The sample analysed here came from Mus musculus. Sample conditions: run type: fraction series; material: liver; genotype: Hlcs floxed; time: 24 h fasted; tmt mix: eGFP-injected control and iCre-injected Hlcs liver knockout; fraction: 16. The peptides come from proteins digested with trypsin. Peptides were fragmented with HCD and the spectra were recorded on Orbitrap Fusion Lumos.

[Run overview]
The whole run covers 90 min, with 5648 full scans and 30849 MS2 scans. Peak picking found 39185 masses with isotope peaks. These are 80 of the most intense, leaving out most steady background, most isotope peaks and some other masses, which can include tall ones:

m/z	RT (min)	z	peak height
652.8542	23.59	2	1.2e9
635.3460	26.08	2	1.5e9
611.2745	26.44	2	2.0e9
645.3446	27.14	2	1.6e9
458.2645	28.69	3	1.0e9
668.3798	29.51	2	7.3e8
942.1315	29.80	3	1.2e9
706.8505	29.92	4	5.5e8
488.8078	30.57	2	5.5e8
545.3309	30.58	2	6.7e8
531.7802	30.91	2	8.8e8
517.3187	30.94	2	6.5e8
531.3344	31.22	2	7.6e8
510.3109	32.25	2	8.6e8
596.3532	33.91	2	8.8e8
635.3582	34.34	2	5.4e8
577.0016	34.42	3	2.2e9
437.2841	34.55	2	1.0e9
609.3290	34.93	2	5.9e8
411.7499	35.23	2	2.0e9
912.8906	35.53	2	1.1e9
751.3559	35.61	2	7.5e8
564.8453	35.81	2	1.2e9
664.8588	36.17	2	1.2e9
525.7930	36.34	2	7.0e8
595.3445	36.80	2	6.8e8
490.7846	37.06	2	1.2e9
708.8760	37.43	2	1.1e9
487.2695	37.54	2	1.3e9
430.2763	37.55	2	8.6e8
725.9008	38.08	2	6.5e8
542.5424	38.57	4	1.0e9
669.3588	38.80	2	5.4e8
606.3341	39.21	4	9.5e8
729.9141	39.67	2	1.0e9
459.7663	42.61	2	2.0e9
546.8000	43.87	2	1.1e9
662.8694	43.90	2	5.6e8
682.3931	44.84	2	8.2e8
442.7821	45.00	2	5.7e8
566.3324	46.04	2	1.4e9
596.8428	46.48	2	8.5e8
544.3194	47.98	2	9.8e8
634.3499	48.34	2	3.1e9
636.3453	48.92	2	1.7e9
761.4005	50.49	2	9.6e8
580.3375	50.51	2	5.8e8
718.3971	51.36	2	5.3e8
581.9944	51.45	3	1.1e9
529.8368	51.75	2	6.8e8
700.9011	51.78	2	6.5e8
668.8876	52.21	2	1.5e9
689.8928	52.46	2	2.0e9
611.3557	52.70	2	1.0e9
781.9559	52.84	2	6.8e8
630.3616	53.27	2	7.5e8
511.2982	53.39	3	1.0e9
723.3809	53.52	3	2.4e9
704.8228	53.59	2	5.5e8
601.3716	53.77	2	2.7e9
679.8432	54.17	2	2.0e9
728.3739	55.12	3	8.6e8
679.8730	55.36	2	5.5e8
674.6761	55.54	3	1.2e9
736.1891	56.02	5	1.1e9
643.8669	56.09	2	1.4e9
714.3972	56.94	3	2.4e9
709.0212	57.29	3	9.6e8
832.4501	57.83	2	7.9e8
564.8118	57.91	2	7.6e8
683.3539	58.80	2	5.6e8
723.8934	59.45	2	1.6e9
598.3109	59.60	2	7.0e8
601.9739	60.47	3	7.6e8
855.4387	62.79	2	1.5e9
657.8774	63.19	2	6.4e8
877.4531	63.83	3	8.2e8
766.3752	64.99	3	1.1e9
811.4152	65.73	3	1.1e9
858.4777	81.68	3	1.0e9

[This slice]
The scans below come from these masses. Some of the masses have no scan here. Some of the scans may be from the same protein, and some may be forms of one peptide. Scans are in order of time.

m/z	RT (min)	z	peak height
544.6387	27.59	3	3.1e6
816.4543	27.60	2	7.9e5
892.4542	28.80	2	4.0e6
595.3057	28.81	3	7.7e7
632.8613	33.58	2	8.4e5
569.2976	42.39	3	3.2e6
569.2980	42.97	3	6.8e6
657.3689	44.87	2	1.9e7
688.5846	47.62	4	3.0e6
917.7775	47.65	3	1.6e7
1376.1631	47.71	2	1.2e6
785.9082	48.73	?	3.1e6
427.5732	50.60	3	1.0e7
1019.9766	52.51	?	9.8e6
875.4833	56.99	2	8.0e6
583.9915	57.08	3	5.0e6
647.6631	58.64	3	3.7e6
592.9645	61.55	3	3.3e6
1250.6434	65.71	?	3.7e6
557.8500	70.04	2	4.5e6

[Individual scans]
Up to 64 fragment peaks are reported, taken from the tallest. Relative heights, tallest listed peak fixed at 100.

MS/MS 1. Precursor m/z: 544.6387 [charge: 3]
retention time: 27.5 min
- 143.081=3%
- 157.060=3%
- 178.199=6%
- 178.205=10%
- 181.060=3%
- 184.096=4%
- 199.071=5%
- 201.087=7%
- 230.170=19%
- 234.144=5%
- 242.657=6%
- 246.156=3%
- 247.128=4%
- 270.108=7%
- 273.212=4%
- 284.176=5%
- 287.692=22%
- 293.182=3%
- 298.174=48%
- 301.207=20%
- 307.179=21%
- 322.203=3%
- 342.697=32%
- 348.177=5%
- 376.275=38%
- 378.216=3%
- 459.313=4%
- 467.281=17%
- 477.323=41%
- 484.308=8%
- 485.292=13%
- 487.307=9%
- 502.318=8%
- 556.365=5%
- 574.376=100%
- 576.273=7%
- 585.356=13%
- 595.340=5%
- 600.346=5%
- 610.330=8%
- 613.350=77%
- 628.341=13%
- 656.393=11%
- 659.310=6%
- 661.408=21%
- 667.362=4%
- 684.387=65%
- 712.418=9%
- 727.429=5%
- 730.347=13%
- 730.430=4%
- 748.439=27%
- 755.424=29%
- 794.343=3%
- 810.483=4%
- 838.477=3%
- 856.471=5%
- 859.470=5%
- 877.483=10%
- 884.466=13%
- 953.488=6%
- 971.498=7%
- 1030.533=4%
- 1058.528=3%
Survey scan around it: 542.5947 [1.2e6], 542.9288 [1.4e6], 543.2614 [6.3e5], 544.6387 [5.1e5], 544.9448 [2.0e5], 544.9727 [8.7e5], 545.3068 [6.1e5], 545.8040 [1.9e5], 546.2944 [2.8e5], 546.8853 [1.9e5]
Possible identities:
1) [+229.1629]-APSQAAESSPTK[+229.1629], high
From: RalBP1-associated Eps domain-containing protein 2 (Reps2, Q80XA6)
Fragment annotation:
- 143.081=3% internal AA
- 157.060=3% ?
- 178.199=6% ?
- 178.205=10% ?
- 181.060=3% ?
- 184.096=4% ?
- 199.071=5% ?
- 201.087=7% internal AE
- 230.170=19% intact tag
- 234.144=5% ?
- 242.657=6% ?
- 246.156=3% ?
- 247.128=4% ?
- 270.108=7% ?
- 273.212=4% a1
- 284.176=5% ?
- 287.692=22% y3++
- 293.182=3% ?
- 298.174=48% ?
- 301.207=20% b1
- 307.179=21% ?
- 322.203=3% y4-H2O++
- 342.697=32% ?
- 348.177=5% ?
- 376.275=38% y1
- 378.216=3% ?
- 459.313=4% y2-H2O
- 467.281=17% b3-H2O
- 477.323=41% y2
- 484.308=8% ?
- 485.292=13% b3
- 487.307=9% ?
- 502.318=8% ?
- 556.365=5% y3-H2O
- 574.376=100% y3
- 576.273=7% ?
- 585.356=13% a4
- 595.340=5% b4-H2O
- 600.346=5% ?
- 610.330=8% ?
- 613.350=77% b4
- 628.341=13% ?
- 656.393=11% a5
- 659.310=6% ?
- 661.408=21% y4
- 667.362=4% b5-NH3
- 684.387=65% b5
- 712.418=9% ?
- 727.429=5% a6
- 730.347=13% ?
- 730.430=4% y5-H2O
- 748.439=27% y5
- 755.424=29% b6
- 794.343=3% ?
- 810.483=4% ?
- 838.477=3% ?
- 856.471=5% a7
- 859.470=5% y6-H2O
- 877.483=10% y6
- 884.466=13% b7
- 953.488=6% b8-H2O
- 971.498=7% b8
- 1030.533=4% a9
- 1058.528=3% b9

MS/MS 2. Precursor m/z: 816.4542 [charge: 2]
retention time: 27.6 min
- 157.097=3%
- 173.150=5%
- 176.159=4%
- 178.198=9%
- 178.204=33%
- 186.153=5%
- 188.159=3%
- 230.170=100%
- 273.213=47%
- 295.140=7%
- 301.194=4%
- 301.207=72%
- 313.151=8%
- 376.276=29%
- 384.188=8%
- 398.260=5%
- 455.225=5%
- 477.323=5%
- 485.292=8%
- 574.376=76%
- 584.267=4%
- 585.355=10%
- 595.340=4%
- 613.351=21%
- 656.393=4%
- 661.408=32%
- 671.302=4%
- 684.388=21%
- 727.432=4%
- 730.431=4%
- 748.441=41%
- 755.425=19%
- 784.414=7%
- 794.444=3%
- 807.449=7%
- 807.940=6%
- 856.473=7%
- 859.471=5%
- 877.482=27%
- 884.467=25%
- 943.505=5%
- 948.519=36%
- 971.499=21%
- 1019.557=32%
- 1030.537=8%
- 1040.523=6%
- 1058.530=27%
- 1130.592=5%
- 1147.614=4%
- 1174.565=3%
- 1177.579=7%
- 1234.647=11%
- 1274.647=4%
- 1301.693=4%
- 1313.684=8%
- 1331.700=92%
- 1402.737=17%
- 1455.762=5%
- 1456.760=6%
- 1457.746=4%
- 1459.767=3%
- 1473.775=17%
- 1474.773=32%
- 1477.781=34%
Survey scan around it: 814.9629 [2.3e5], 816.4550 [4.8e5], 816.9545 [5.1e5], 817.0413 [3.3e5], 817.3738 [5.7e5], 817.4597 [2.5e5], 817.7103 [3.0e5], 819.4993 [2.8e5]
Same neutral mass as scan 1, in a different charge state and at about the same time. Shared peaks include scan 1's b8, b9, y1, y2, y3, y4, y5 and y6.
Possible identities:
1) [+229.1629]-APSQAAESSPTK[+229.1629], high
From: RalBP1-associated Eps domain-containing protein 2 (Reps2, Q80XA6)
Fragment annotation:
- 157.097=3% ?
- 173.150=5% ?
- 176.159=4% ?
- 178.198=9% ?
- 178.204=33% ?
- 186.153=5% ?
- 188.159=3% ?
- 230.170=100% intact tag
- 273.213=47% a1
- 295.140=7% internal PSQ-H2O
- 301.194=4% ?
- 301.207=72% b1
- 313.151=8% internal PSQ
- 376.276=29% y1
- 384.188=8% internal PSQA
- 398.260=5% b2
- 455.225=5% internal PSQAA
- 477.323=5% y2
- 485.292=8% b3
- 574.376=76% y3
- 584.267=4% internal PSQAAE
- 585.355=10% a4
- 595.340=4% b4-H2O
- 613.351=21% b4
- 656.393=4% a5
- 661.408=32% y4
- 671.302=4% ?
- 684.388=21% b5
- 727.432=4% a6
- 730.431=4% y5-H2O
- 748.441=41% y5
- 755.425=19% b6
- 784.414=7% ?
- 794.444=3% ?
- 807.449=7% p-H2O++
- 807.940=6% p-NH3++
- 856.473=7% a7
- 859.471=5% y6-H2O
- 877.482=27% y6
- 884.467=25% b7
- 943.505=5% a8
- 948.519=36% y7
- 971.499=21% b8
- 1019.557=32% y8
- 1030.537=8% a9
- 1040.523=6% b9-H2O
- 1058.530=27% b9
- 1130.592=5% y9-NH3
- 1147.614=4% y9
- 1174.565=3% ?
- 1177.579=7% ?
- 1234.647=11% y10
- 1274.647=4% ?
- 1301.693=4% ?
- 1313.684=8% y11-H2O
- 1331.700=92% y11
- 1402.737=17% ?
- 1455.762=5% ?
- 1456.760=6% ?
- 1457.746=4% ?
- 1459.767=3% ?
- 1473.775=17% ?
- 1474.773=32% ?
- 1477.781=34% ?

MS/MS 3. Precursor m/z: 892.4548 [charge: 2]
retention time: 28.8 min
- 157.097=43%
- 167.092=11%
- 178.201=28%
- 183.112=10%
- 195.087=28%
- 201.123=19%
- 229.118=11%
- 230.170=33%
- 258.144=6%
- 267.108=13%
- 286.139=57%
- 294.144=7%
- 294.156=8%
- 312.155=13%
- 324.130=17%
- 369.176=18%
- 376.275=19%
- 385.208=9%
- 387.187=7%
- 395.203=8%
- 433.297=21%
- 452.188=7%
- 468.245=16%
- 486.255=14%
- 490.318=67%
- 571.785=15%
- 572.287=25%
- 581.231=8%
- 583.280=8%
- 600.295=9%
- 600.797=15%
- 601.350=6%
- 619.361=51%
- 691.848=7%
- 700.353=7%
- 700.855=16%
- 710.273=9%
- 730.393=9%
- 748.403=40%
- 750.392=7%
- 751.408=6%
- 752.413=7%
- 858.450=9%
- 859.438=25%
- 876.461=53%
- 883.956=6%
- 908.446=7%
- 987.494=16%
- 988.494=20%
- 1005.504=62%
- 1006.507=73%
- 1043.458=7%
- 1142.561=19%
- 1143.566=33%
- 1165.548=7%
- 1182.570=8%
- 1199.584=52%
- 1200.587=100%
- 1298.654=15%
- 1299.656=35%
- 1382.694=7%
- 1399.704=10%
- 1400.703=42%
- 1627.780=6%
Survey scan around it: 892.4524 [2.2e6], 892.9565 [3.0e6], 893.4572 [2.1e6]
Possible identities:
1) GVEVTVGHEQEEGGK[+229.1629], high
From: Glutamine amidotransferase-like class 1 domain-containing protein 3, mitochondrial (Gatd3, Q9D172)
Fragment annotation:
- 157.097=43% b2
- 167.092=11% internal GH-CO
- 178.201=28% ?
- 183.112=10% internal VT-H2O
- 195.087=28% internal GH
- 201.123=19% internal VT
- 229.118=11% internal VE
- 230.170=33% intact tag
- 258.144=6% a3
- 267.108=13% internal HE
- 286.139=57% b3
- 294.144=7% ?
- 294.156=8% internal VGH
- 312.155=13% ?
- 324.130=17% internal GHE
- 369.176=18% ?
- 376.275=19% y1
- 385.208=9% b4
- 387.187=7% ?
- 395.203=8% internal TVGH
- 433.297=21% y2
- 452.188=7% internal GHEQ
- 468.245=16% b5-H2O
- 486.255=14% b5
- 490.318=67% y3
- 571.785=15% y8++
- 572.287=25% ?
- 581.231=8% ?
- 583.280=8% b11++
- 600.295=9% y9++
- 600.797=15% ?
- 601.350=6% y4-H2O
- 619.361=51% y4
- 691.848=7% ?
- 700.353=7% y11++
- 700.855=16% ?
- 710.273=9% ?
- 730.393=9% y5-H2O
- 748.403=40% y5
- 750.392=7% ?
- 751.408=6% ?
- 752.413=7% ?
- 858.450=9% y6-H2O
- 859.438=25% y6-NH3
- 876.461=53% y6
- 883.956=6% ?
- 908.446=7% b9
- 987.494=16% y7-H2O
- 988.494=20% y7-H2O 13C
- 1005.504=62% y7
- 1006.507=73% y7 13C
- 1043.458=7% ?
- 1142.561=19% y8
- 1143.566=33% ?
- 1165.548=7% b11
- 1182.570=8% ?
- 1199.584=52% y9
- 1200.587=100% ?
- 1298.654=15% y10
- 1299.656=35% ?
- 1382.694=7% ?
- 1399.704=10% y11
- 1400.703=42% ?
- 1627.780=6% ?

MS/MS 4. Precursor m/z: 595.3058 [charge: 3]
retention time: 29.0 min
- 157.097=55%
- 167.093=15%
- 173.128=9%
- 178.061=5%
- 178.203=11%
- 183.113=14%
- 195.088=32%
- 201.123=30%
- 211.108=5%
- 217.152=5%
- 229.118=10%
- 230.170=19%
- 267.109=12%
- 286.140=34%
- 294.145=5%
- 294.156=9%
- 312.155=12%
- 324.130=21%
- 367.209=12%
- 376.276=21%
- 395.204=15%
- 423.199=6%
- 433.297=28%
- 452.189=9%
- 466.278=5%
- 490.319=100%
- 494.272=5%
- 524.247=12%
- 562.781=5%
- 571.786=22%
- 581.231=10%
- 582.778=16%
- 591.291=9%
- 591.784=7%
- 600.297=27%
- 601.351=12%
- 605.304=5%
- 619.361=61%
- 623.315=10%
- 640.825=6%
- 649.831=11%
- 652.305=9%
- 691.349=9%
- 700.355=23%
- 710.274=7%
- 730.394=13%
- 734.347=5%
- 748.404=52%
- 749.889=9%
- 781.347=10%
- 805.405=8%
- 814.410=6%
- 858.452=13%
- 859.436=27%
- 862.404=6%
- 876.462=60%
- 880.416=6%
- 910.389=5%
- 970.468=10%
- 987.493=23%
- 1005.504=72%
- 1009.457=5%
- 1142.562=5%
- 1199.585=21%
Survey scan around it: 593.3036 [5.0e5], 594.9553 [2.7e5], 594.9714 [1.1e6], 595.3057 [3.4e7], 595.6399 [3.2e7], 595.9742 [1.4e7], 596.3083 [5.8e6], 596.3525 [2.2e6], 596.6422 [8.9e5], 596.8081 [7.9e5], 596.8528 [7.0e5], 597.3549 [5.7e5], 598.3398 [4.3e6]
The same neutral mass as scan 3, at another charge and at about the same time. The peaks in common include scan 3's y5, y6, y7, y8, y8++, y9, y9++ and y11++.
Possible identities:
1) GVEVTVGHEQEEGGK[+229.1629], high
From: Glutamine amidotransferase-like class 1 domain-containing protein 3, mitochondrial (Gatd3, Q9D172)
Fragment annotation:
- 157.097=55% b2
- 167.093=15% internal GH-CO
- 173.128=9% internal VT-CO
- 178.061=5% ?
- 178.203=11% ?
- 183.113=14% internal VT-H2O
- 195.088=32% internal GH
- 201.123=30% internal VT
- 211.108=5% internal VE-H2O
- 217.152=5% y2++
- 229.118=10% internal VE
- 230.170=19% intact tag
- 267.109=12% internal HE
- 286.140=34% b3
- 294.145=5% ?
- 294.156=9% internal VGH
- 312.155=12% ?
- 324.130=21% internal GHE
- 367.209=12% ?
- 376.276=21% y1
- 395.204=15% internal TVGH
- 423.199=6% internal VGHE
- 433.297=28% y2
- 452.189=9% internal GHEQ
- 466.278=5% ?
- 490.319=100% y3
- 494.272=5% ?
- 524.247=12% ?
- 562.781=5% y8-H2O++
- 571.786=22% y8++
- 581.231=10% ?
- 582.778=16% ?
- 591.291=9% y9-H2O++
- 591.784=7% y9-NH3++
- 600.297=27% y9++
- 601.351=12% y4-H2O
- 605.304=5% ?
- 619.361=61% y4
- 623.315=10% ?
- 640.825=6% y10-H2O++
- 649.831=11% y10++
- 652.305=9% ?
- 691.349=9% y11-H2O++
- 700.355=23% y11++
- 710.274=7% ?
- 730.394=13% y5-H2O
- 734.347=5% ?
- 748.404=52% y5
- 749.889=9% y12++
- 781.347=10% ?
- 805.405=8% y13-H2O++
- 814.410=6% y13++
- 858.452=13% y6-H2O
- 859.436=27% y6-NH3
- 862.404=6% ?
- 876.462=60% y6
- 880.416=6% ?
- 910.389=5% ?
- 970.468=10% ?
- 987.493=23% y7-H2O
- 1005.504=72% y7
- 1009.457=5% ?
- 1142.562=5% y8
- 1199.585=21% y9

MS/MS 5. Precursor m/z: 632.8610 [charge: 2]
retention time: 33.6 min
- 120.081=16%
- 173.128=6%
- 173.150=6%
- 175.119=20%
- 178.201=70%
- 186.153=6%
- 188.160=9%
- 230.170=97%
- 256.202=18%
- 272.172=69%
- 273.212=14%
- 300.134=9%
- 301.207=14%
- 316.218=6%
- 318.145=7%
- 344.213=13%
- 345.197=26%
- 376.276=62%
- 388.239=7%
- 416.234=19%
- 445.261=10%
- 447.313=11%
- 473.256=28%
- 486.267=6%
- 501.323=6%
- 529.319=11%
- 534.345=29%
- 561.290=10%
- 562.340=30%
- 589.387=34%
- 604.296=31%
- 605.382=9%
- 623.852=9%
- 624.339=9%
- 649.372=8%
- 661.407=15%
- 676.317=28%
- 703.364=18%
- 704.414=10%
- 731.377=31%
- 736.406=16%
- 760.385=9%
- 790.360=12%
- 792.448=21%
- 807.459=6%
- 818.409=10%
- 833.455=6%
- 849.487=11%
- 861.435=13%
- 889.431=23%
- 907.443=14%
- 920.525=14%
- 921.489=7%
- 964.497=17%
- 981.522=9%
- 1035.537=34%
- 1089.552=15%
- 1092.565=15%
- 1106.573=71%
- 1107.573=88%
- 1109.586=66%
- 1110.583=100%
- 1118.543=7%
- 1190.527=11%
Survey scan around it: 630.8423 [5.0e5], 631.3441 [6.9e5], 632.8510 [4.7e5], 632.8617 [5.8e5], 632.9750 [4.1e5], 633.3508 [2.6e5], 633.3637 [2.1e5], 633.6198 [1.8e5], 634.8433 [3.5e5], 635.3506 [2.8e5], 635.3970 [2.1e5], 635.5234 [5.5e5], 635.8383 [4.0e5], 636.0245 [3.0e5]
Possible identities:
1) [+229.1629]-DALSDSAK[+229.1629], high
From: Golgb1 protein (Golgb1, B2RWW2)
Fragment annotation:
- 120.081=16% ?
- 173.128=6% ?
- 173.150=6% ?
- 175.119=20% ?
- 178.201=70% ?
- 186.153=6% ?
- 188.160=9% ?
- 230.170=97% intact tag
- 256.202=18% ?
- 272.172=69% ?
- 273.212=14% ?
- 300.134=9% ?
- 301.207=14% ?
- 316.218=6% ?
- 318.145=7% ?
- 344.213=13% ?
- 345.197=26% b1
- 376.276=62% y1
- 388.239=7% a2
- 416.234=19% b2
- 445.261=10% ?
- 447.313=11% y2
- 473.256=28% ?
- 486.267=6% ?
- 501.323=6% a3
- 529.319=11% b3
- 534.345=29% y3
- 561.290=10% ?
- 562.340=30% ?
- 589.387=34% ?
- 604.296=31% ?
- 605.382=9% ?
- 623.852=9% p-H2O++
- 624.339=9% ?
- 649.372=8% y4
- 661.407=15% ?
- 676.317=28% ?
- 703.364=18% ?
- 704.414=10% ?
- 731.377=31% b5
- 736.406=16% y5
- 760.385=9% ?
- 790.360=12% ?
- 792.448=21% ?
- 807.459=6% ?
- 818.409=10% b6
- 833.455=6% ?
- 849.487=11% y6
- 861.435=13% ?
- 889.431=23% ?
- 907.443=14% ?
- 920.525=14% y7
- 921.489=7% ?
- 964.497=17% ?
- 981.522=9% ?
- 1035.537=34% ?
- 1089.552=15% ?
- 1092.565=15% ?
- 1106.573=71% ?
- 1107.573=88% ?
- 1109.586=66% ?
- 1110.583=100% ?
- 1118.543=7% ?
- 1190.527=11% ?
Probable co-eluting peptide: [+229.1629]-AMEDGGVK[+229.1629] [z=2] - b3 561.29, y4 589.39, b4 676.32, y5 704.41, b6 790.36, y6 833.46, b7 889.43, y7 964.50

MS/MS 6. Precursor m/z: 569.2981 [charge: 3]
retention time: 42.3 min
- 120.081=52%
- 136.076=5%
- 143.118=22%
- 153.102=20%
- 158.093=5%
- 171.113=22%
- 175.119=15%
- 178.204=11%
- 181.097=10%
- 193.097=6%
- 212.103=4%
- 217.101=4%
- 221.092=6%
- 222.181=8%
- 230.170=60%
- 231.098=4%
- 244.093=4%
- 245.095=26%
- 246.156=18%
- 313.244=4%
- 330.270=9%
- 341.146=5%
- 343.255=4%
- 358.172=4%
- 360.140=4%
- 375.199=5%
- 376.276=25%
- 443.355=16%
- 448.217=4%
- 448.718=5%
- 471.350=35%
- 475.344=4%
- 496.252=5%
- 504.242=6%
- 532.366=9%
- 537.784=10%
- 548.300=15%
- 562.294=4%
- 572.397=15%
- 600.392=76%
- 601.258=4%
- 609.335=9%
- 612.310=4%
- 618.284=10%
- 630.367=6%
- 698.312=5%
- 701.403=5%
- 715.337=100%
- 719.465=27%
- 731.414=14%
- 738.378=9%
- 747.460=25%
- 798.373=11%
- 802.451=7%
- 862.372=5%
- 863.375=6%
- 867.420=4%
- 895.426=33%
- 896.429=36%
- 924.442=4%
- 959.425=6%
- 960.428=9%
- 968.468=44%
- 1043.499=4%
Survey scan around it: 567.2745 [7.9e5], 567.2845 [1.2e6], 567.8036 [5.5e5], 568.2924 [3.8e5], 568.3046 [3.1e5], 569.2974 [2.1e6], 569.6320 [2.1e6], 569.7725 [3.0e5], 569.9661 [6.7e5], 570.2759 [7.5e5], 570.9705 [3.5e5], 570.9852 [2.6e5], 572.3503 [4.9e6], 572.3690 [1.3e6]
Possible identities:
1) K[+229.1629]IEFPM[+15.9949]PNEEAR, fairly high
From: 26S proteasome regulatory subunit 6A (Psmc3, O88685)
Fragment annotation:
- 120.081=52% imm. F
- 136.076=5% ?
- 143.118=22% ?
- 153.102=20% ?
- 158.093=5% y1-NH3
- 171.113=22% ?
- 175.119=15% y1
- 178.204=11% ?
- 181.097=10% ?
- 193.097=6% ?
- 212.103=4% internal PN
- 217.101=4% internal PM[+15.9949]-CO
- 221.092=6% ?
- 222.181=8% ?
- 230.170=60% intact tag
- 231.098=4% ?
- 244.093=4% internal NE
- 245.095=26% internal PM[+15.9949]
- 246.156=18% y2
- 313.244=4% ?
- 330.270=9% a1
- 341.146=5% internal PNE
- 343.255=4% ?
- 358.172=4% y6++
- 360.140=4% ?
- 375.199=5% y3
- 376.276=25% ?
- 443.355=16% a2
- 448.217=4% ?
- 448.718=5% ?
- 471.350=35% b2
- 475.344=4% ?
- 496.252=5% ?
- 504.242=6% y4
- 532.366=9% ?
- 537.784=10% ?
- 548.300=15% ?
- 562.294=4% ?
- 572.397=15% a3
- 600.392=76% b3
- 601.258=4% y5-NH3
- 609.335=9% ?
- 612.310=4% ?
- 618.284=10% y5
- 630.367=6% ?
- 698.312=5% y6-NH3
- 701.403=5% ?
- 715.337=100% y6
- 719.465=27% a4
- 731.414=14% ?
- 738.378=9% ?
- 747.460=25% b4
- 798.373=11% y7-CH4SO
- 802.451=7% ?
- 862.372=5% y7
- 863.375=6% ?
- 867.420=4% ?
- 895.426=33% y8-CH4SO
- 896.429=36% y8-CH4SO 13C
- 924.442=4% ?
- 959.425=6% y8
- 960.428=9% ?
- 968.468=44% ?
- 1043.499=4% ?

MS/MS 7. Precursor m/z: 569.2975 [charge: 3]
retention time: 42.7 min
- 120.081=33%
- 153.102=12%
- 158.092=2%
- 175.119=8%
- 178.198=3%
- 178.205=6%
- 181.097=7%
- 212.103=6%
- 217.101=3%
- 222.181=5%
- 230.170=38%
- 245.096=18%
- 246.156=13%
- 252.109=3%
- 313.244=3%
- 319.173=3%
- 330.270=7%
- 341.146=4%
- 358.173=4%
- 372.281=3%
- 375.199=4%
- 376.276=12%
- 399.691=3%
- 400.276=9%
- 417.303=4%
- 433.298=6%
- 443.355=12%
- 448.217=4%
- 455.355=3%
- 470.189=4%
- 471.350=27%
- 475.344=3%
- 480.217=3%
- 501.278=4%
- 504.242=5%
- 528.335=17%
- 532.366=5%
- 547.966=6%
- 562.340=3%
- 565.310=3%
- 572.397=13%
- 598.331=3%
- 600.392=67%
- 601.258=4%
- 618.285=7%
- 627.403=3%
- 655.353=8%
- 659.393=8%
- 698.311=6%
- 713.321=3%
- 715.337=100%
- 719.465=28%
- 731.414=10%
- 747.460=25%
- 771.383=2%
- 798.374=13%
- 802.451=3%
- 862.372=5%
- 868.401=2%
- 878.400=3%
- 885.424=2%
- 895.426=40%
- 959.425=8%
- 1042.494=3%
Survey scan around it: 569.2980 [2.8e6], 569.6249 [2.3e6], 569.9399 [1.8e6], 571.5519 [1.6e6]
The same precursor as scan 6 and at about the same time. Recurring here: scan 6's y2, y3, y4, y5, y6, y6++, y7 and y8.
Possible identities:
1) K[+229.1629]IEFPM[+15.9949]PNEEAR, fairly high
From: 26S proteasome regulatory subunit 6A (Psmc3, O88685)
Fragment annotation:
- 120.081=33% imm. F
- 153.102=12% ?
- 158.092=2% y1-NH3
- 175.119=8% y1
- 178.198=3% ?
- 178.205=6% ?
- 181.097=7% ?
- 212.103=6% internal PN
- 217.101=3% internal PM[+15.9949]-CO
- 222.181=5% ?
- 230.170=38% intact tag
- 245.096=18% internal PM[+15.9949]
- 246.156=13% y2
- 252.109=3% ?
- 313.244=3% ?
- 319.173=3% ?
- 330.270=7% a1
- 341.146=4% internal PNE
- 358.173=4% y6++
- 372.281=3% ?
- 375.199=4% y3
- 376.276=12% ?
- 399.691=3% ?
- 400.276=9% ?
- 417.303=4% ?
- 433.298=6% ?
- 443.355=12% a2
- 448.217=4% y8-CH4SO++
- 455.355=3% ?
- 470.189=4% internal PNEE
- 471.350=27% b2
- 475.344=3% ?
- 480.217=3% y8++
- 501.278=4% ?
- 504.242=5% y4
- 528.335=17% ?
- 532.366=5% ?
- 547.966=6% p-CH4SO+++
- 562.340=3% ?
- 565.310=3% ?
- 572.397=13% a3
- 598.331=3% ?
- 600.392=67% b3
- 601.258=4% y5-NH3
- 618.285=7% y5
- 627.403=3% ?
- 655.353=8% ?
- 659.393=8% ?
- 698.311=6% y6-NH3
- 713.321=3% ?
- 715.337=100% y6
- 719.465=28% a4
- 731.414=10% ?
- 747.460=25% b4
- 771.383=2% ?
- 798.374=13% y7-CH4SO
- 802.451=3% ?
- 862.372=5% y7
- 868.401=2% ?
- 878.400=3% ?
- 885.424=2% ?
- 895.426=40% y8-CH4SO
- 959.425=8% y8
- 1042.494=3% y9-CH4SO

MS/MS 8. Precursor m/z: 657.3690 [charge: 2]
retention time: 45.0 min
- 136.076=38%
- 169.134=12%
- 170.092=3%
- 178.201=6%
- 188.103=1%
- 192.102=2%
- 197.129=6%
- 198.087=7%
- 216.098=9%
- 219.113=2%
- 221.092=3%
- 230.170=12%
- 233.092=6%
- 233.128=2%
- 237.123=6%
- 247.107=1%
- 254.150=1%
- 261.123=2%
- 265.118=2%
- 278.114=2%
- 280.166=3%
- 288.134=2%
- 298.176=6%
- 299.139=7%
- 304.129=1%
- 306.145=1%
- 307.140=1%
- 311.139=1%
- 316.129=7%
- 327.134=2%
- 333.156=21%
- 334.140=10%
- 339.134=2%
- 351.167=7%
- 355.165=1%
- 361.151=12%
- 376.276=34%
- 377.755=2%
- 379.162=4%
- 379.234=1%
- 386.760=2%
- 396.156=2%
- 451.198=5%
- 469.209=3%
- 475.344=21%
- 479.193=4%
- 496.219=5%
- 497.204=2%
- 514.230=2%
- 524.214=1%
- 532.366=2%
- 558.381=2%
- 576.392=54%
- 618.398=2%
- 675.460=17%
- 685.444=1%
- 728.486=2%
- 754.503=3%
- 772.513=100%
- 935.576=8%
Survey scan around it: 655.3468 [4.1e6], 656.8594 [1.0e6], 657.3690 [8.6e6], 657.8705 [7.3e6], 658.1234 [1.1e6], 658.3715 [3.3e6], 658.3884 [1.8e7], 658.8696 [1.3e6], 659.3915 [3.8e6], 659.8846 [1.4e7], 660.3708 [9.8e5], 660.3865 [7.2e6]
Possible identities:
1) GGTYYPVTVK[+229.1629], high
From: Methylcrotonoyl-CoA carboxylase beta chain, mitochondrial (Mccc2, Q3ULD5)
Fragment annotation:
- 136.076=38% imm. Y
- 169.134=12% internal PV-CO
- 170.092=3% ?
- 178.201=6% ?
- 188.103=1% a3
- 192.102=2% ?
- 197.129=6% internal PV
- 198.087=7% b3-H2O
- 216.098=9% b3
- 219.113=2% ?
- 221.092=3% ?
- 230.170=12% intact tag
- 233.092=6% ?
- 233.128=2% internal YP-CO
- 237.123=6% internal TY-CO
- 247.107=1% internal TY-H2O
- 254.150=1% ?
- 261.123=2% internal YP
- 265.118=2% internal TY
- 278.114=2% ?
- 280.166=3% internal PVT-H2O
- 288.134=2% ?
- 298.176=6% internal PVT
- 299.139=7% internal YY-CO
- 304.129=1% ?
- 306.145=1% ?
- 307.140=1% ?
- 311.139=1% ?
- 316.129=7% ?
- 327.134=2% internal YY
- 333.156=21% ?
- 334.140=10% ?
- 339.134=2% ?
- 351.167=7% a4
- 355.165=1% ?
- 361.151=12% b4-H2O
- 376.276=34% y1
- 377.755=2% y5-H2O++
- 379.162=4% b4
- 379.234=1% ?
- 386.760=2% y5++
- 396.156=2% ?
- 451.198=5% ?
- 469.209=3% ?
- 475.344=21% y2
- 479.193=4% ?
- 496.219=5% ?
- 497.204=2% ?
- 514.230=2% ?
- 524.214=1% b5-H2O
- 532.366=2% ?
- 558.381=2% y3-H2O
- 576.392=54% y3
- 618.398=2% ?
- 675.460=17% y4
- 685.444=1% ?
- 728.486=2% ?
- 754.503=3% y5-H2O
- 772.513=100% y5
- 935.576=8% y6

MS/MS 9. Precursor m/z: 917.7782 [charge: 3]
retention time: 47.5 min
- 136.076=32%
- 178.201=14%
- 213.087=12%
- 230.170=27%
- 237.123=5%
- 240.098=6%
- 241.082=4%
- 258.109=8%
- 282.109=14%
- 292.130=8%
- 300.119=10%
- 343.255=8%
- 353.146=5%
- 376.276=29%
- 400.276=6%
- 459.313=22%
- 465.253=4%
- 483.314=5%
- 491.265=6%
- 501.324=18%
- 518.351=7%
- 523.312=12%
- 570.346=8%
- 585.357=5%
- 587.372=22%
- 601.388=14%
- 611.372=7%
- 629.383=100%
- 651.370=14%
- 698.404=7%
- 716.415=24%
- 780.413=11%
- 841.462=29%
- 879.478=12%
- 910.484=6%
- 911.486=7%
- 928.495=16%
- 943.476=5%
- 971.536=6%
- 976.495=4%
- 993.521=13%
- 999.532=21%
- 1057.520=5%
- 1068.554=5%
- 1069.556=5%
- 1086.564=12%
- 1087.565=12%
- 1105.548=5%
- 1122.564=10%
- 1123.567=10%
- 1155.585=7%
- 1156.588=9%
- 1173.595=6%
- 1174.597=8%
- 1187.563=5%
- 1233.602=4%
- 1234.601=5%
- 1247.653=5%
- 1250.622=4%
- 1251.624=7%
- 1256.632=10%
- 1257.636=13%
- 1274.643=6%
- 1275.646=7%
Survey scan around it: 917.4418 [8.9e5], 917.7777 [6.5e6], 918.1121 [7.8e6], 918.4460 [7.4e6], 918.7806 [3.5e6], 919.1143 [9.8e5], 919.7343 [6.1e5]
Possible identities:
1) [+229.1629]-LGTQPDSASSTYQENYEQM[+15.9949]K[+229.1629], high
From: Methylcrotonoyl-CoA carboxylase beta chain, mitochondrial (Mccc2, Q3ULD5)
Fragment annotation:
- 136.076=32% imm. Y
- 178.201=14% ?
- 213.087=12% internal PD
- 230.170=27% intact tag
- 237.123=5% ?
- 240.098=6% internal QE-H2O
- 241.082=4% ?
- 258.109=8% internal QE
- 282.109=14% internal PDS-H2O
- 292.130=8% internal YQ
- 300.119=10% internal PDS
- 343.255=8% b1
- 353.146=5% ?
- 376.276=29% y1
- 400.276=6% b2
- 459.313=22% y2-CH4SO
- 465.253=4% ?
- 483.314=5% b3-H2O
- 491.265=6% ?
- 501.324=18% b3
- 518.351=7% ?
- 523.312=12% y2
- 570.346=8% ?
- 585.357=5% ?
- 587.372=22% y3-CH4SO
- 601.388=14% a4
- 611.372=7% b4-H2O
- 629.383=100% b4
- 651.370=14% y3
- 698.404=7% ?
- 716.415=24% y4-CH4SO
- 780.413=11% y4
- 841.462=29% b6
- 879.478=12% y5-CH4SO
- 910.484=6% b7-H2O
- 911.486=7% b7-H2O 13C
- 928.495=16% b7
- 943.476=5% y5
- 971.536=6% a8
- 976.495=4% ?
- 993.521=13% y6-CH4SO
- 999.532=21% b8
- 1057.520=5% y6
- 1068.554=5% b9-H2O
- 1069.556=5% b9-H2O 13C
- 1086.564=12% b9
- 1087.565=12% b9 13C
- 1105.548=5% ?
- 1122.564=10% y7-CH4SO
- 1123.567=10% y7-CH4SO 13C
- 1155.585=7% b10-H2O
- 1156.588=9% b10-H2O 13C
- 1173.595=6% b10
- 1174.597=8% b10 13C
- 1187.563=5% ?
- 1233.602=4% ?
- 1234.601=5% ?
- 1247.653=5% ?
- 1250.622=4% y8-CH4SO
- 1251.624=7% ?
- 1256.632=10% b11-H2O
- 1257.636=13% b11-H2O 13C
- 1274.643=6% b11
- 1275.646=7% b11 13C

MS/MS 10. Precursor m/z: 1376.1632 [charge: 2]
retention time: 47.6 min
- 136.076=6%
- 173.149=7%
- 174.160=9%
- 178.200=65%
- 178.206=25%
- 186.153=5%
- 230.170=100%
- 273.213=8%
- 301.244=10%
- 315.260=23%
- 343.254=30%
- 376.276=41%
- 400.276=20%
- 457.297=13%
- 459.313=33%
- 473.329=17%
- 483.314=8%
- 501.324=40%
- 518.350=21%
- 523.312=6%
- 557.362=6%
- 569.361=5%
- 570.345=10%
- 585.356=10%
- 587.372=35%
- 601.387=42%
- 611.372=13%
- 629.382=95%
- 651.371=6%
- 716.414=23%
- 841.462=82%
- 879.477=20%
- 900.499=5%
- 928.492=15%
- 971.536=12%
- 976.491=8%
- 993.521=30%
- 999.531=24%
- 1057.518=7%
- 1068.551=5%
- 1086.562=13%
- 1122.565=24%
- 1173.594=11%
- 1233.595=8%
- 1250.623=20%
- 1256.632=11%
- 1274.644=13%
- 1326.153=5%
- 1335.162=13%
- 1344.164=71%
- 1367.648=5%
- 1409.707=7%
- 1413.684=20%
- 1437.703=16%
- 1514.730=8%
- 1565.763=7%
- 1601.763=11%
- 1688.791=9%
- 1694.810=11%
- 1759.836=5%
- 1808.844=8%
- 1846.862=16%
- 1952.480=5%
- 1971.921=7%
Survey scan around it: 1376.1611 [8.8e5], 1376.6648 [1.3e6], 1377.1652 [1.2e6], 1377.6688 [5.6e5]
The same neutral mass as scan 9, at another charge and at about the same time. Recurring here: scan 9's b8, b9, b10, b11, y1, y2, y3 and y6.
Possible identities:
1) [+229.1629]-LGTQPDSASSTYQENYEQM[+15.9949]K[+229.1629], high
From: Methylcrotonoyl-CoA carboxylase beta chain, mitochondrial (Mccc2, Q3ULD5)
Fragment annotation:
- 136.076=6% imm. Y
- 173.149=7% ?
- 174.160=9% ?
- 178.200=65% ?
- 178.206=25% ?
- 186.153=5% ?
- 230.170=100% intact tag
- 273.213=8% ?
- 301.244=10% ?
- 315.260=23% a1
- 343.254=30% b1
- 376.276=41% y1
- 400.276=20% b2
- 457.297=13% ?
- 459.313=33% y2-CH4SO
- 473.329=17% a3
- 483.314=8% b3-H2O
- 501.324=40% b3
- 518.350=21% ?
- 523.312=6% y2
- 557.362=6% ?
- 569.361=5% ?
- 570.345=10% ?
- 585.356=10% ?
- 587.372=35% y3-CH4SO
- 601.387=42% a4
- 611.372=13% b4-H2O
- 629.382=95% b4
- 651.371=6% y3
- 716.414=23% y4-CH4SO
- 841.462=82% b6
- 879.477=20% y5-CH4SO
- 900.499=5% a7
- 928.492=15% b7
- 971.536=12% a8
- 976.491=8% ?
- 993.521=30% y6-CH4SO
- 999.531=24% b8
- 1057.518=7% y6
- 1068.551=5% b9-H2O
- 1086.562=13% b9
- 1122.565=24% y7-CH4SO
- 1173.594=11% b10
- 1233.595=8% ?
- 1250.623=20% y8-CH4SO
- 1256.632=11% b11-H2O
- 1274.644=13% b11
- 1326.153=5% ?
- 1335.162=13% ?
- 1344.164=71% p-CH4SO++
- 1367.648=5% p-NH3++
- 1409.707=7% a12
- 1413.684=20% y9-CH4SO
- 1437.703=16% b12
- 1514.730=8% y10-CH4SO
- 1565.763=7% b13
- 1601.763=11% y11-CH4SO
- 1688.791=9% y12-CH4SO
- 1694.810=11% b14
- 1759.836=5% y13-CH4SO
- 1808.844=8% b15
- 1846.862=16% y14-CH4SO
- 1952.480=5% ?
- 1971.921=7% b16

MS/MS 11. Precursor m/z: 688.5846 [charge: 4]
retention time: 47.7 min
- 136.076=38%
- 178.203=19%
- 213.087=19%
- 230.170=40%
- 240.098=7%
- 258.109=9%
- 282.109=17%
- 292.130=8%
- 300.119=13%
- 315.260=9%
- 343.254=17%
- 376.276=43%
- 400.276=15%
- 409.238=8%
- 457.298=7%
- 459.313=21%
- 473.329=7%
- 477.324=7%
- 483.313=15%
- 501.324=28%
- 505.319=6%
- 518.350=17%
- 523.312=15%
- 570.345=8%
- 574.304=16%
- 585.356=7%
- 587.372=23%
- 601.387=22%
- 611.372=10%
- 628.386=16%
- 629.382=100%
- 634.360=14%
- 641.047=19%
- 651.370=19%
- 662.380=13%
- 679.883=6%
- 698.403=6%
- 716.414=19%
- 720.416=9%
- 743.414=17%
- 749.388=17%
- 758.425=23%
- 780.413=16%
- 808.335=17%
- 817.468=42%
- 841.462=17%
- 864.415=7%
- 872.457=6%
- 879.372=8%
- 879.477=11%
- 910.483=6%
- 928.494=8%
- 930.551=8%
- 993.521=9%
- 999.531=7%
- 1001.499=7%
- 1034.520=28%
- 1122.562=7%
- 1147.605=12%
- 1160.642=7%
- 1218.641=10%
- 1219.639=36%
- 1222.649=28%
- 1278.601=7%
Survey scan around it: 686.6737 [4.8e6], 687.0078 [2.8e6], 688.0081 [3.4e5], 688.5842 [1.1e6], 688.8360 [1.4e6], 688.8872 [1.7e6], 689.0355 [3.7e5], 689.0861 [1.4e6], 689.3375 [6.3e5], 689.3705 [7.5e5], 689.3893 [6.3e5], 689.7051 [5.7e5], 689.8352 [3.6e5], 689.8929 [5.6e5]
Same neutral mass as scan 10, in a different charge state and at about the same time. Shared peaks include that scan's b3, b4, b6, b7, b8, y1, y2 and y3.
Possible identities:
1) [+229.1629]-LGTQPDSASSTYQENYEQM[+15.9949]K[+229.1629], high
From: Methylcrotonoyl-CoA carboxylase beta chain, mitochondrial (Mccc2, Q3ULD5)
Fragment annotation:
- 136.076=38% imm. Y
- 178.203=19% ?
- 213.087=19% ?
- 230.170=40% intact tag
- 240.098=7% ?
- 258.109=9% ?
- 282.109=17% internal PDS-H2O
- 292.130=8% ?
- 300.119=13% internal PDS
- 315.260=9% a1
- 343.254=17% b1
- 376.276=43% y1
- 400.276=15% b2
- 409.238=8% ?
- 457.298=7% ?
- 459.313=21% y2-CH4SO
- 473.329=7% a3
- 477.324=7% ?
- 483.313=15% b3-H2O
- 501.324=28% b3
- 505.319=6% ?
- 518.350=17% ?
- 523.312=15% y2
- 570.345=8% ?
- 574.304=16% ?
- 585.356=7% ?
- 587.372=23% y3-CH4SO
- 601.387=22% a4
- 611.372=10% b4-H2O
- 628.386=16% ?
- 629.382=100% b4
- 634.360=14% ?
- 641.047=19% ?
- 651.370=19% y3
- 662.380=13% ?
- 679.883=6% ?
- 698.403=6% ?
- 716.414=19% y4-CH4SO
- 720.416=9% ?
- 743.414=17% ?
- 749.388=17% ?
- 758.425=23% ?
- 780.413=16% y4
- 808.335=17% ?
- 817.468=42% ?
- 841.462=17% b6
- 864.415=7% ?
- 872.457=6% ?
- 879.372=8% ?
- 879.477=11% y5-CH4SO
- 910.483=6% b7-H2O
- 928.494=8% b7
- 930.551=8% ?
- 993.521=9% y6-CH4SO
- 999.531=7% b8
- 1001.499=7% ?
- 1034.520=28% ?
- 1122.562=7% y7-CH4SO
- 1147.605=12% ?
- 1160.642=7% ?
- 1218.641=10% ?
- 1219.639=36% ?
- 1222.649=28% ?
- 1278.601=7% ?
Probable co-eluting peptide: [+229.1629]-IGLDDEEK[+229.1629] [z=2] - y2 505.32, b4 628.39, y3 634.36, b5 743.41, y4 749.39, y5 864.42, b6 872.46, b7 1001.50, y7 1034.52

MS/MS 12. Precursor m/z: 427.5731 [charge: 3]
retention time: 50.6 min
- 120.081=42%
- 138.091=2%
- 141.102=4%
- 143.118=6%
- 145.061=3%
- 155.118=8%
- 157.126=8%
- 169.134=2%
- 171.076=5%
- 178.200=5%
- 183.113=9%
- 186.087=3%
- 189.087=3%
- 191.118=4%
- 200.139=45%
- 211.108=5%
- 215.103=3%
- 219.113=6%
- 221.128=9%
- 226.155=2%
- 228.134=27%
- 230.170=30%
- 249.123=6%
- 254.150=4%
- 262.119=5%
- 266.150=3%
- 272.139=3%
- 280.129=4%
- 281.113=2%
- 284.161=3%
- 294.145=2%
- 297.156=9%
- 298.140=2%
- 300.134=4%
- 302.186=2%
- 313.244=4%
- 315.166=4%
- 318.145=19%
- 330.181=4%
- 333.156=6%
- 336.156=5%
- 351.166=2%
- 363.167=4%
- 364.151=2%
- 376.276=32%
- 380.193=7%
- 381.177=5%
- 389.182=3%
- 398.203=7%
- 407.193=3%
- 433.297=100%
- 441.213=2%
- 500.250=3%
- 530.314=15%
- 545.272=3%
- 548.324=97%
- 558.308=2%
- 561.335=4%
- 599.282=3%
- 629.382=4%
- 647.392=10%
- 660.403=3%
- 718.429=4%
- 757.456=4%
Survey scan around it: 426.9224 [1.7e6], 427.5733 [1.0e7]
Possible identities:
1) NLSTFAVDGK[+229.1629], high
From: Glutamine amidotransferase-like class 1 domain-containing protein 3, mitochondrial (Gatd3, Q9D172)
Fragment annotation:
- 120.081=42% imm. F
- 138.091=2% ?
- 141.102=4% ?
- 143.118=6% ?
- 145.061=3% ?
- 155.118=8% ?
- 157.126=8% ?
- 169.134=2% ?
- 171.076=5% internal ST-H2O
- 178.200=5% ?
- 183.113=9% ?
- 186.087=3% ?
- 189.087=3% internal ST
- 191.118=4% internal FA-CO
- 200.139=45% a2
- 211.108=5% b2-NH3
- 215.103=3% internal VD
- 219.113=6% internal FA
- 221.128=9% internal TF-CO
- 226.155=2% ?
- 228.134=27% b2
- 230.170=30% intact tag
- 249.123=6% internal TF
- 254.150=4% ?
- 262.119=5% ?
- 266.150=3% y3-NH3++
- 272.139=3% ?
- 280.129=4% ?
- 281.113=2% ?
- 284.161=3% ?
- 294.145=2% ?
- 297.156=9% b3-H2O
- 298.140=2% b3-NH3
- 300.134=4% ?
- 302.186=2% ?
- 313.244=4% ?
- 315.166=4% b3
- 318.145=19% internal STF-H2O
- 330.181=4% ?
- 333.156=6% ?
- 336.156=5% internal STF
- 351.166=2% ?
- 363.167=4% ?
- 364.151=2% ?
- 376.276=32% y1
- 380.193=7% ?
- 381.177=5% ?
- 389.182=3% ?
- 398.203=7% b4-H2O
- 407.193=3% internal STFA
- 433.297=100% y2
- 441.213=2% ?
- 500.250=3% ?
- 530.314=15% y3-H2O
- 545.272=3% b5-H2O
- 548.324=97% y3
- 558.308=2% ?
- 561.335=4% ?
- 599.282=3% ?
- 629.382=4% y4-H2O
- 647.392=10% y4
- 660.403=3% ?
- 718.429=4% y5
- 757.456=4% ?

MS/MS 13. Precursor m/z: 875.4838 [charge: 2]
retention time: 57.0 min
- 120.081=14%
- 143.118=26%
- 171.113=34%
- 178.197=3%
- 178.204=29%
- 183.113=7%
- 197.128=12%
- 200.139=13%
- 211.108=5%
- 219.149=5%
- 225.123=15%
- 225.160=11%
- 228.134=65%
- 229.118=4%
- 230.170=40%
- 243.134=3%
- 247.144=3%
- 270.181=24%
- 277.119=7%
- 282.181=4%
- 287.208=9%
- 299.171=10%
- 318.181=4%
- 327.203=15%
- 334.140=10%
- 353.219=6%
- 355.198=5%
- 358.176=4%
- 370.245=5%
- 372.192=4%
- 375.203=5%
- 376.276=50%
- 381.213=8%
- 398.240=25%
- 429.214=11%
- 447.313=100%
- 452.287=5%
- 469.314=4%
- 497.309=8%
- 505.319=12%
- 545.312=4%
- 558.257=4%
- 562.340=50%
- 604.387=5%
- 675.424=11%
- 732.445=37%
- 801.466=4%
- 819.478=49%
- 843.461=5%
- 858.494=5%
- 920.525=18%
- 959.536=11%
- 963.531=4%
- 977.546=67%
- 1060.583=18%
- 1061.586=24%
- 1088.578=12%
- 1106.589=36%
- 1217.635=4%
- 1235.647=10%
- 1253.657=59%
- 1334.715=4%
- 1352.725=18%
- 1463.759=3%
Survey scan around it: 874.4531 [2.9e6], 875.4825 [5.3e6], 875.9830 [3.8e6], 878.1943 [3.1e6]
Possible identities:
1) AVVQVFEGTSGIDAK[+229.1629], high
From: V-type proton ATPase subunit B, brain isoform (Atp6v1b2, P62814)
Fragment annotation:
- 120.081=14% imm. F
- 143.118=26% a2
- 171.113=34% b2
- 178.197=3% ?
- 178.204=29% ?
- 183.113=7% ?
- 197.128=12% ?
- 200.139=13% internal VQ-CO
- 211.108=5% ?
- 219.149=5% internal VF-CO
- 225.123=15% ?
- 225.160=11% ?
- 228.134=65% internal VQ
- 229.118=4% internal ID
- 230.170=40% intact tag
- 243.134=3% ?
- 247.144=3% internal VF
- 270.181=24% b3
- 277.119=7% internal FE
- 282.181=4% ?
- 287.208=9% ?
- 299.171=10% ?
- 318.181=4% ?
- 327.203=15% internal VVQ
- 334.140=10% internal FEG
- 353.219=6% ?
- 355.198=5% ?
- 358.176=4% ?
- 370.245=5% a4
- 372.192=4% ?
- 375.203=5% internal QVF
- 376.276=50% y1
- 381.213=8% b4-NH3
- 398.240=25% b4
- 429.214=11% ?
- 447.313=100% y2
- 452.287=5% ?
- 469.314=4% a5
- 497.309=8% b5
- 505.319=12% ?
- 545.312=4% y3-NH3
- 558.257=4% ?
- 562.340=50% y3
- 604.387=5% ?
- 675.424=11% y4
- 732.445=37% y5
- 801.466=4% y6-H2O
- 819.478=49% y6
- 843.461=5% ?
- 858.494=5% ?
- 920.525=18% y7
- 959.536=11% y8-H2O
- 963.531=4% ?
- 977.546=67% y8
- 1060.583=18% ?
- 1061.586=24% ?
- 1088.578=12% y9-H2O
- 1106.589=36% y9
- 1217.635=4% ?
- 1235.647=10% y10-H2O
- 1253.657=59% y10
- 1334.715=4% y11-H2O
- 1352.725=18% y11
- 1463.759=3% y12-NH3

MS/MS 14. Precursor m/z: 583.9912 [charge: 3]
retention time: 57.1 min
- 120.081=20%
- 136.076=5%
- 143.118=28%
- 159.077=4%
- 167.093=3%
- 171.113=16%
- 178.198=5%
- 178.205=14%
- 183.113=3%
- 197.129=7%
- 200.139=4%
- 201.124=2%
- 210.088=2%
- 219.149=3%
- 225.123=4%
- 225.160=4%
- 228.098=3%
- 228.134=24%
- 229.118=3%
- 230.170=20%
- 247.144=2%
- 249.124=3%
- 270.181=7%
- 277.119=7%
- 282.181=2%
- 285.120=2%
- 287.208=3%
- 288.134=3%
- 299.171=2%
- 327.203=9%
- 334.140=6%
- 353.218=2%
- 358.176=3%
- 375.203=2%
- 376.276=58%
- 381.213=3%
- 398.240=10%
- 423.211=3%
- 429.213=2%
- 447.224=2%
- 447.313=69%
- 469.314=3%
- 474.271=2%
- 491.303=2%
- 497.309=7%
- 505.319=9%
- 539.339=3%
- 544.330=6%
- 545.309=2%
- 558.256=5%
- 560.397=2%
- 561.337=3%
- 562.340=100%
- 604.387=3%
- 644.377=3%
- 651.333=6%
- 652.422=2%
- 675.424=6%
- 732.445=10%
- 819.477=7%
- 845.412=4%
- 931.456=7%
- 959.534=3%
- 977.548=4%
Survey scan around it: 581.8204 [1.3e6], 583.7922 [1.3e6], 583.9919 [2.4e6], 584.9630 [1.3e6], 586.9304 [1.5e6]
Same neutral mass as scan 13, in a different charge state and at about the same time. Shared peaks include that scan's b5, y1, y2, y3, y4, y5, y6 and y8.
Possible identities:
1) AVVQVFEGTSGIDAK[+229.1629], high
From: V-type proton ATPase subunit B, brain isoform (Atp6v1b2, P62814)
Fragment annotation:
- 120.081=20% imm. F
- 136.076=5% ?
- 143.118=28% a2
- 159.077=4% internal GT
- 167.093=3% ?
- 171.113=16% b2
- 178.198=5% ?
- 178.205=14% ?
- 183.113=3% ?
- 197.129=7% ?
- 200.139=4% internal VQ-CO
- 201.124=2% internal ID-CO
- 210.088=2% ?
- 219.149=3% internal VF-CO
- 225.123=4% ?
- 225.160=4% ?
- 228.098=3% ?
- 228.134=24% internal VQ
- 229.118=3% internal ID
- 230.170=20% intact tag
- 247.144=2% internal VF
- 249.124=3% internal FE-CO
- 270.181=7% b3
- 277.119=7% internal FE
- 282.181=2% ?
- 285.120=2% ?
- 287.208=3% ?
- 288.134=3% ?
- 299.171=2% ?
- 327.203=9% internal VVQ
- 334.140=6% internal FEG
- 353.218=2% ?
- 358.176=3% ?
- 375.203=2% internal QVF
- 376.276=58% y1
- 381.213=3% b4-NH3
- 398.240=10% b4
- 423.211=3% ?
- 429.213=2% ?
- 447.224=2% ?
- 447.313=69% y2
- 469.314=3% a5
- 474.271=2% internal VQVF
- 491.303=2% ?
- 497.309=7% b5
- 505.319=9% ?
- 539.339=3% ?
- 544.330=6% y3-H2O
- 545.309=2% y3-NH3
- 558.256=5% ?
- 560.397=2% ?
- 561.337=3% ?
- 562.340=100% y3
- 604.387=3% ?
- 644.377=3% b6
- 651.333=6% ?
- 652.422=2% ?
- 675.424=6% y4
- 732.445=10% y5
- 819.477=7% y6
- 845.412=4% ?
- 931.456=7% ?
- 959.534=3% y8-H2O
- 977.548=4% y8

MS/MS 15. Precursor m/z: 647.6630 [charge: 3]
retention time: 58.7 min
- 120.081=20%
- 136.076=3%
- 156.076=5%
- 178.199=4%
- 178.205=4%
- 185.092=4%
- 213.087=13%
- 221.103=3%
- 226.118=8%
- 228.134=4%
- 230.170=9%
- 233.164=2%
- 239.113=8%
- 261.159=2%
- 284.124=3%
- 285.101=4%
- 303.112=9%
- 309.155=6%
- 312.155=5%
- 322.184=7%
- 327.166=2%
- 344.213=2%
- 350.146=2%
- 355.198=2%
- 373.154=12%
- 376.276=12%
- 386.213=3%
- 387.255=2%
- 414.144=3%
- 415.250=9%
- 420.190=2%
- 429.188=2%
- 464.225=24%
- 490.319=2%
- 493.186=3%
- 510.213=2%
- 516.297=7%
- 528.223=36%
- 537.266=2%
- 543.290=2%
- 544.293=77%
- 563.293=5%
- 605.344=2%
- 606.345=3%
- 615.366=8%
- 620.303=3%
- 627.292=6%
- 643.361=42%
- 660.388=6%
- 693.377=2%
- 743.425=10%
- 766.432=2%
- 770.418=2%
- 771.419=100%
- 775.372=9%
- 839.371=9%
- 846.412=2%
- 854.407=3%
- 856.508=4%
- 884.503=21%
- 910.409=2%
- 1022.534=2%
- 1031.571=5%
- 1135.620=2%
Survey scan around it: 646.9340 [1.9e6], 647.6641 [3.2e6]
Possible identities:
1) [+229.1629]-GGAEVQIFAPDVPQM[+15.9949]H, high
From: Glutamine amidotransferase-like class 1 domain-containing protein 3, mitochondrial (Gatd3, Q9D172)
Fragment annotation:
- 120.081=20% imm. F
- 136.076=3% ?
- 156.076=5% y1
- 178.199=4% ?
- 178.205=4% ?
- 185.092=4% internal PD-CO
- 213.087=13% internal PD
- 221.103=3% ?
- 226.118=8% internal PQ
- 228.134=4% internal VQ
- 230.170=9% intact tag
- 233.164=2% internal IF-CO
- 239.113=8% y2-CH4SO
- 261.159=2% internal IF
- 284.124=3% internal APD
- 285.101=4% y2-H2O
- 303.112=9% y2
- 309.155=6% ?
- 312.155=5% internal PDV
- 322.184=7% ?
- 327.166=2% ?
- 344.213=2% b2
- 350.146=2% ?
- 355.198=2% ?
- 373.154=12% internal PQM[+15.9949]
- 376.276=12% ?
- 386.213=3% ?
- 387.255=2% a3
- 414.144=3% y3-NH3
- 415.250=9% b3
- 420.190=2% y7++
- 429.188=2% ?
- 464.225=24% y4-CH4SO
- 490.319=2% ?
- 493.186=3% ?
- 510.213=2% y4-H2O
- 516.297=7% a4
- 528.223=36% y4
- 537.266=2% internal PDVPQ
- 543.290=2% ?
- 544.293=77% b4
- 563.293=5% y5-CH4SO
- 605.344=2% ?
- 606.345=3% ?
- 615.366=8% a5
- 620.303=3% ?
- 627.292=6% y5
- 643.361=42% b5
- 660.388=6% ?
- 693.377=2% ?
- 743.425=10% a6
- 766.432=2% ?
- 770.418=2% ?
- 771.419=100% b6
- 775.372=9% y7-CH4SO
- 839.371=9% y7
- 846.412=2% y8-CH4SO
- 854.407=3% ?
- 856.508=4% a7
- 884.503=21% b7
- 910.409=2% y8
- 1022.534=2% ?
- 1031.571=5% b8
- 1135.620=2% ?

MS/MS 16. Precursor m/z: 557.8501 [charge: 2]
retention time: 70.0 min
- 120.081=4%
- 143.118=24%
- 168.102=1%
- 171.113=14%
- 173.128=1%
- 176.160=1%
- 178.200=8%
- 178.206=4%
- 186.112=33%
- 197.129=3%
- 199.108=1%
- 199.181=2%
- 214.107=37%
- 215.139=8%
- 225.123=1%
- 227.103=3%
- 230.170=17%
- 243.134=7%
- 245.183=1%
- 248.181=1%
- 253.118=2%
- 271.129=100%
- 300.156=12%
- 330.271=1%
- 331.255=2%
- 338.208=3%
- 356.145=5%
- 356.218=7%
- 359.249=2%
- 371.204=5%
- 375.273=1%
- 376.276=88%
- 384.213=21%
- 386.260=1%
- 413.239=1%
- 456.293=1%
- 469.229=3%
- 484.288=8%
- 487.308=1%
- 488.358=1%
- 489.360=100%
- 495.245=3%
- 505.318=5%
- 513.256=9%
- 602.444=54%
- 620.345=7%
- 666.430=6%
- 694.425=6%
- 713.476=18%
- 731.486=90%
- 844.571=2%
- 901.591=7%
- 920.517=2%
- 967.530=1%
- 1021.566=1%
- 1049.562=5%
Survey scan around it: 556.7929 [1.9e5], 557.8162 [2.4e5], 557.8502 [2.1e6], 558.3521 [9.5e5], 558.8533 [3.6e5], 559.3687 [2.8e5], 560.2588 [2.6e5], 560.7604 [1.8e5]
Possible identities:
1) [+42.0106]-LDLLLEK[+229.1629], fairly high
From: CDK5 regulatory subunit-associated protein 3 (Cdk5rap3, Q99LM2) (or a close relative)
Fragment annotation:
- 120.081=4% ?
- 143.118=24% ?
- 168.102=1% ?
- 171.113=14% ?
- 173.128=1% ?
- 176.160=1% ?
- 178.200=8% ?
- 178.206=4% ?
- 186.112=33% ?
- 197.129=3% ?
- 199.108=1% ?
- 199.181=2% ?
- 214.107=37% ?
- 215.139=8% ?
- 225.123=1% ?
- 227.103=3% ?
- 230.170=17% intact tag
- 243.134=7% a2
- 245.183=1% ?
- 248.181=1% ?
- 253.118=2% b2-H2O
- 271.129=100% b2
- 300.156=12% ?
- 330.271=1% ?
- 331.255=2% ?
- 338.208=3% ?
- 356.145=5% ?
- 356.218=7% a3
- 359.249=2% y1-NH3
- 371.204=5% ?
- 375.273=1% ?
- 376.276=88% y1
- 384.213=21% b3
- 386.260=1% ?
- 413.239=1% ?
- 456.293=1% ?
- 469.229=3% ?
- 484.288=8% ?
- 487.308=1% y2-H2O
- 488.358=1% ?
- 489.360=100% ?
- 495.245=3% ?
- 505.318=5% y2
- 513.256=9% ?
- 602.444=54% ?
- 620.345=7% ?
- 666.430=6% ?
- 694.425=6% ?
- 713.476=18% y4-H2O
- 731.486=90% y4
- 844.571=2% y5
- 901.591=7% ?
- 920.517=2% ?
- 967.530=1% ?
- 1021.566=1% ?
- 1049.562=5% ?

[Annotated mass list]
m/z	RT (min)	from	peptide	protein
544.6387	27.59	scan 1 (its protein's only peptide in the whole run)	[+229.1629]-APSQAAESSPTK[+229.1629]	Reps2 (rests on one peptide)
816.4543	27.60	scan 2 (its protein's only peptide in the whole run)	[+229.1629]-APSQAAESSPTK[+229.1629]	Reps2 (rests on one peptide)
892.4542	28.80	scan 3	GVEVTVGHEQEEGGK[+229.1629]	Gatd3
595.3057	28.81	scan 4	GVEVTVGHEQEEGGK[+229.1629]	Gatd3
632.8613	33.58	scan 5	[+229.1629]-DALSDSAK[+229.1629]	Golgb1
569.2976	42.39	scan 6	K[+229.1629]IEFPM[+15.9949]PNEEAR	Psmc3
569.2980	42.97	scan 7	K[+229.1629]IEFPM[+15.9949]PNEEAR	Psmc3
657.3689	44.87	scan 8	GGTYYPVTVK[+229.1629]	Mccc2
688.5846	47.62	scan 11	[+229.1629]-LGTQPDSASSTYQENYEQM[+15.9949]K[+229.1629]	Mccc2
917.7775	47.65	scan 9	[+229.1629]-LGTQPDSASSTYQENYEQM[+15.9949]K[+229.1629]	Mccc2
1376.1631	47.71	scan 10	[+229.1629]-LGTQPDSASSTYQENYEQM[+15.9949]K[+229.1629]	Mccc2
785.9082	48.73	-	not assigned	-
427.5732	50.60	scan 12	NLSTFAVDGK[+229.1629]	Gatd3
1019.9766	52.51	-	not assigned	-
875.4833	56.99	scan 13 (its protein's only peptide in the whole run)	AVVQVFEGTSGIDAK[+229.1629]	Atp6v1b2 (rests on one peptide)
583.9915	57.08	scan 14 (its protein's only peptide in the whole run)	AVVQVFEGTSGIDAK[+229.1629]	Atp6v1b2 (rests on one peptide)
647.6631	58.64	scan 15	[+229.1629]-GGAEVQIFAPDVPQM[+15.9949]H	Gatd3
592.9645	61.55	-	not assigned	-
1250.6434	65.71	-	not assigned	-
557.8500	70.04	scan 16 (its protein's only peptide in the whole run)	[+42.0106]-LDLLLEK[+229.1629]	Cdk5rap3 (or a close relative) (rests on one peptide)

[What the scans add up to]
- Scans 3, 4, 12 and 15: 3 peptides of Glutamine amidotransferase-like class 1 domain-containing protein 3, mitochondrial (Gatd3, Q9D172). These scans cover residues 71-86, 140-149 and 187-201 of its 266 residues.
- Scans 8, 9, 10 and 11: 2 peptides of Methylcrotonoyl-CoA carboxylase beta chain, mitochondrial (Mccc2, Q3ULD5). These scans cover residues 31-50 and 142-151 of its 563 residues.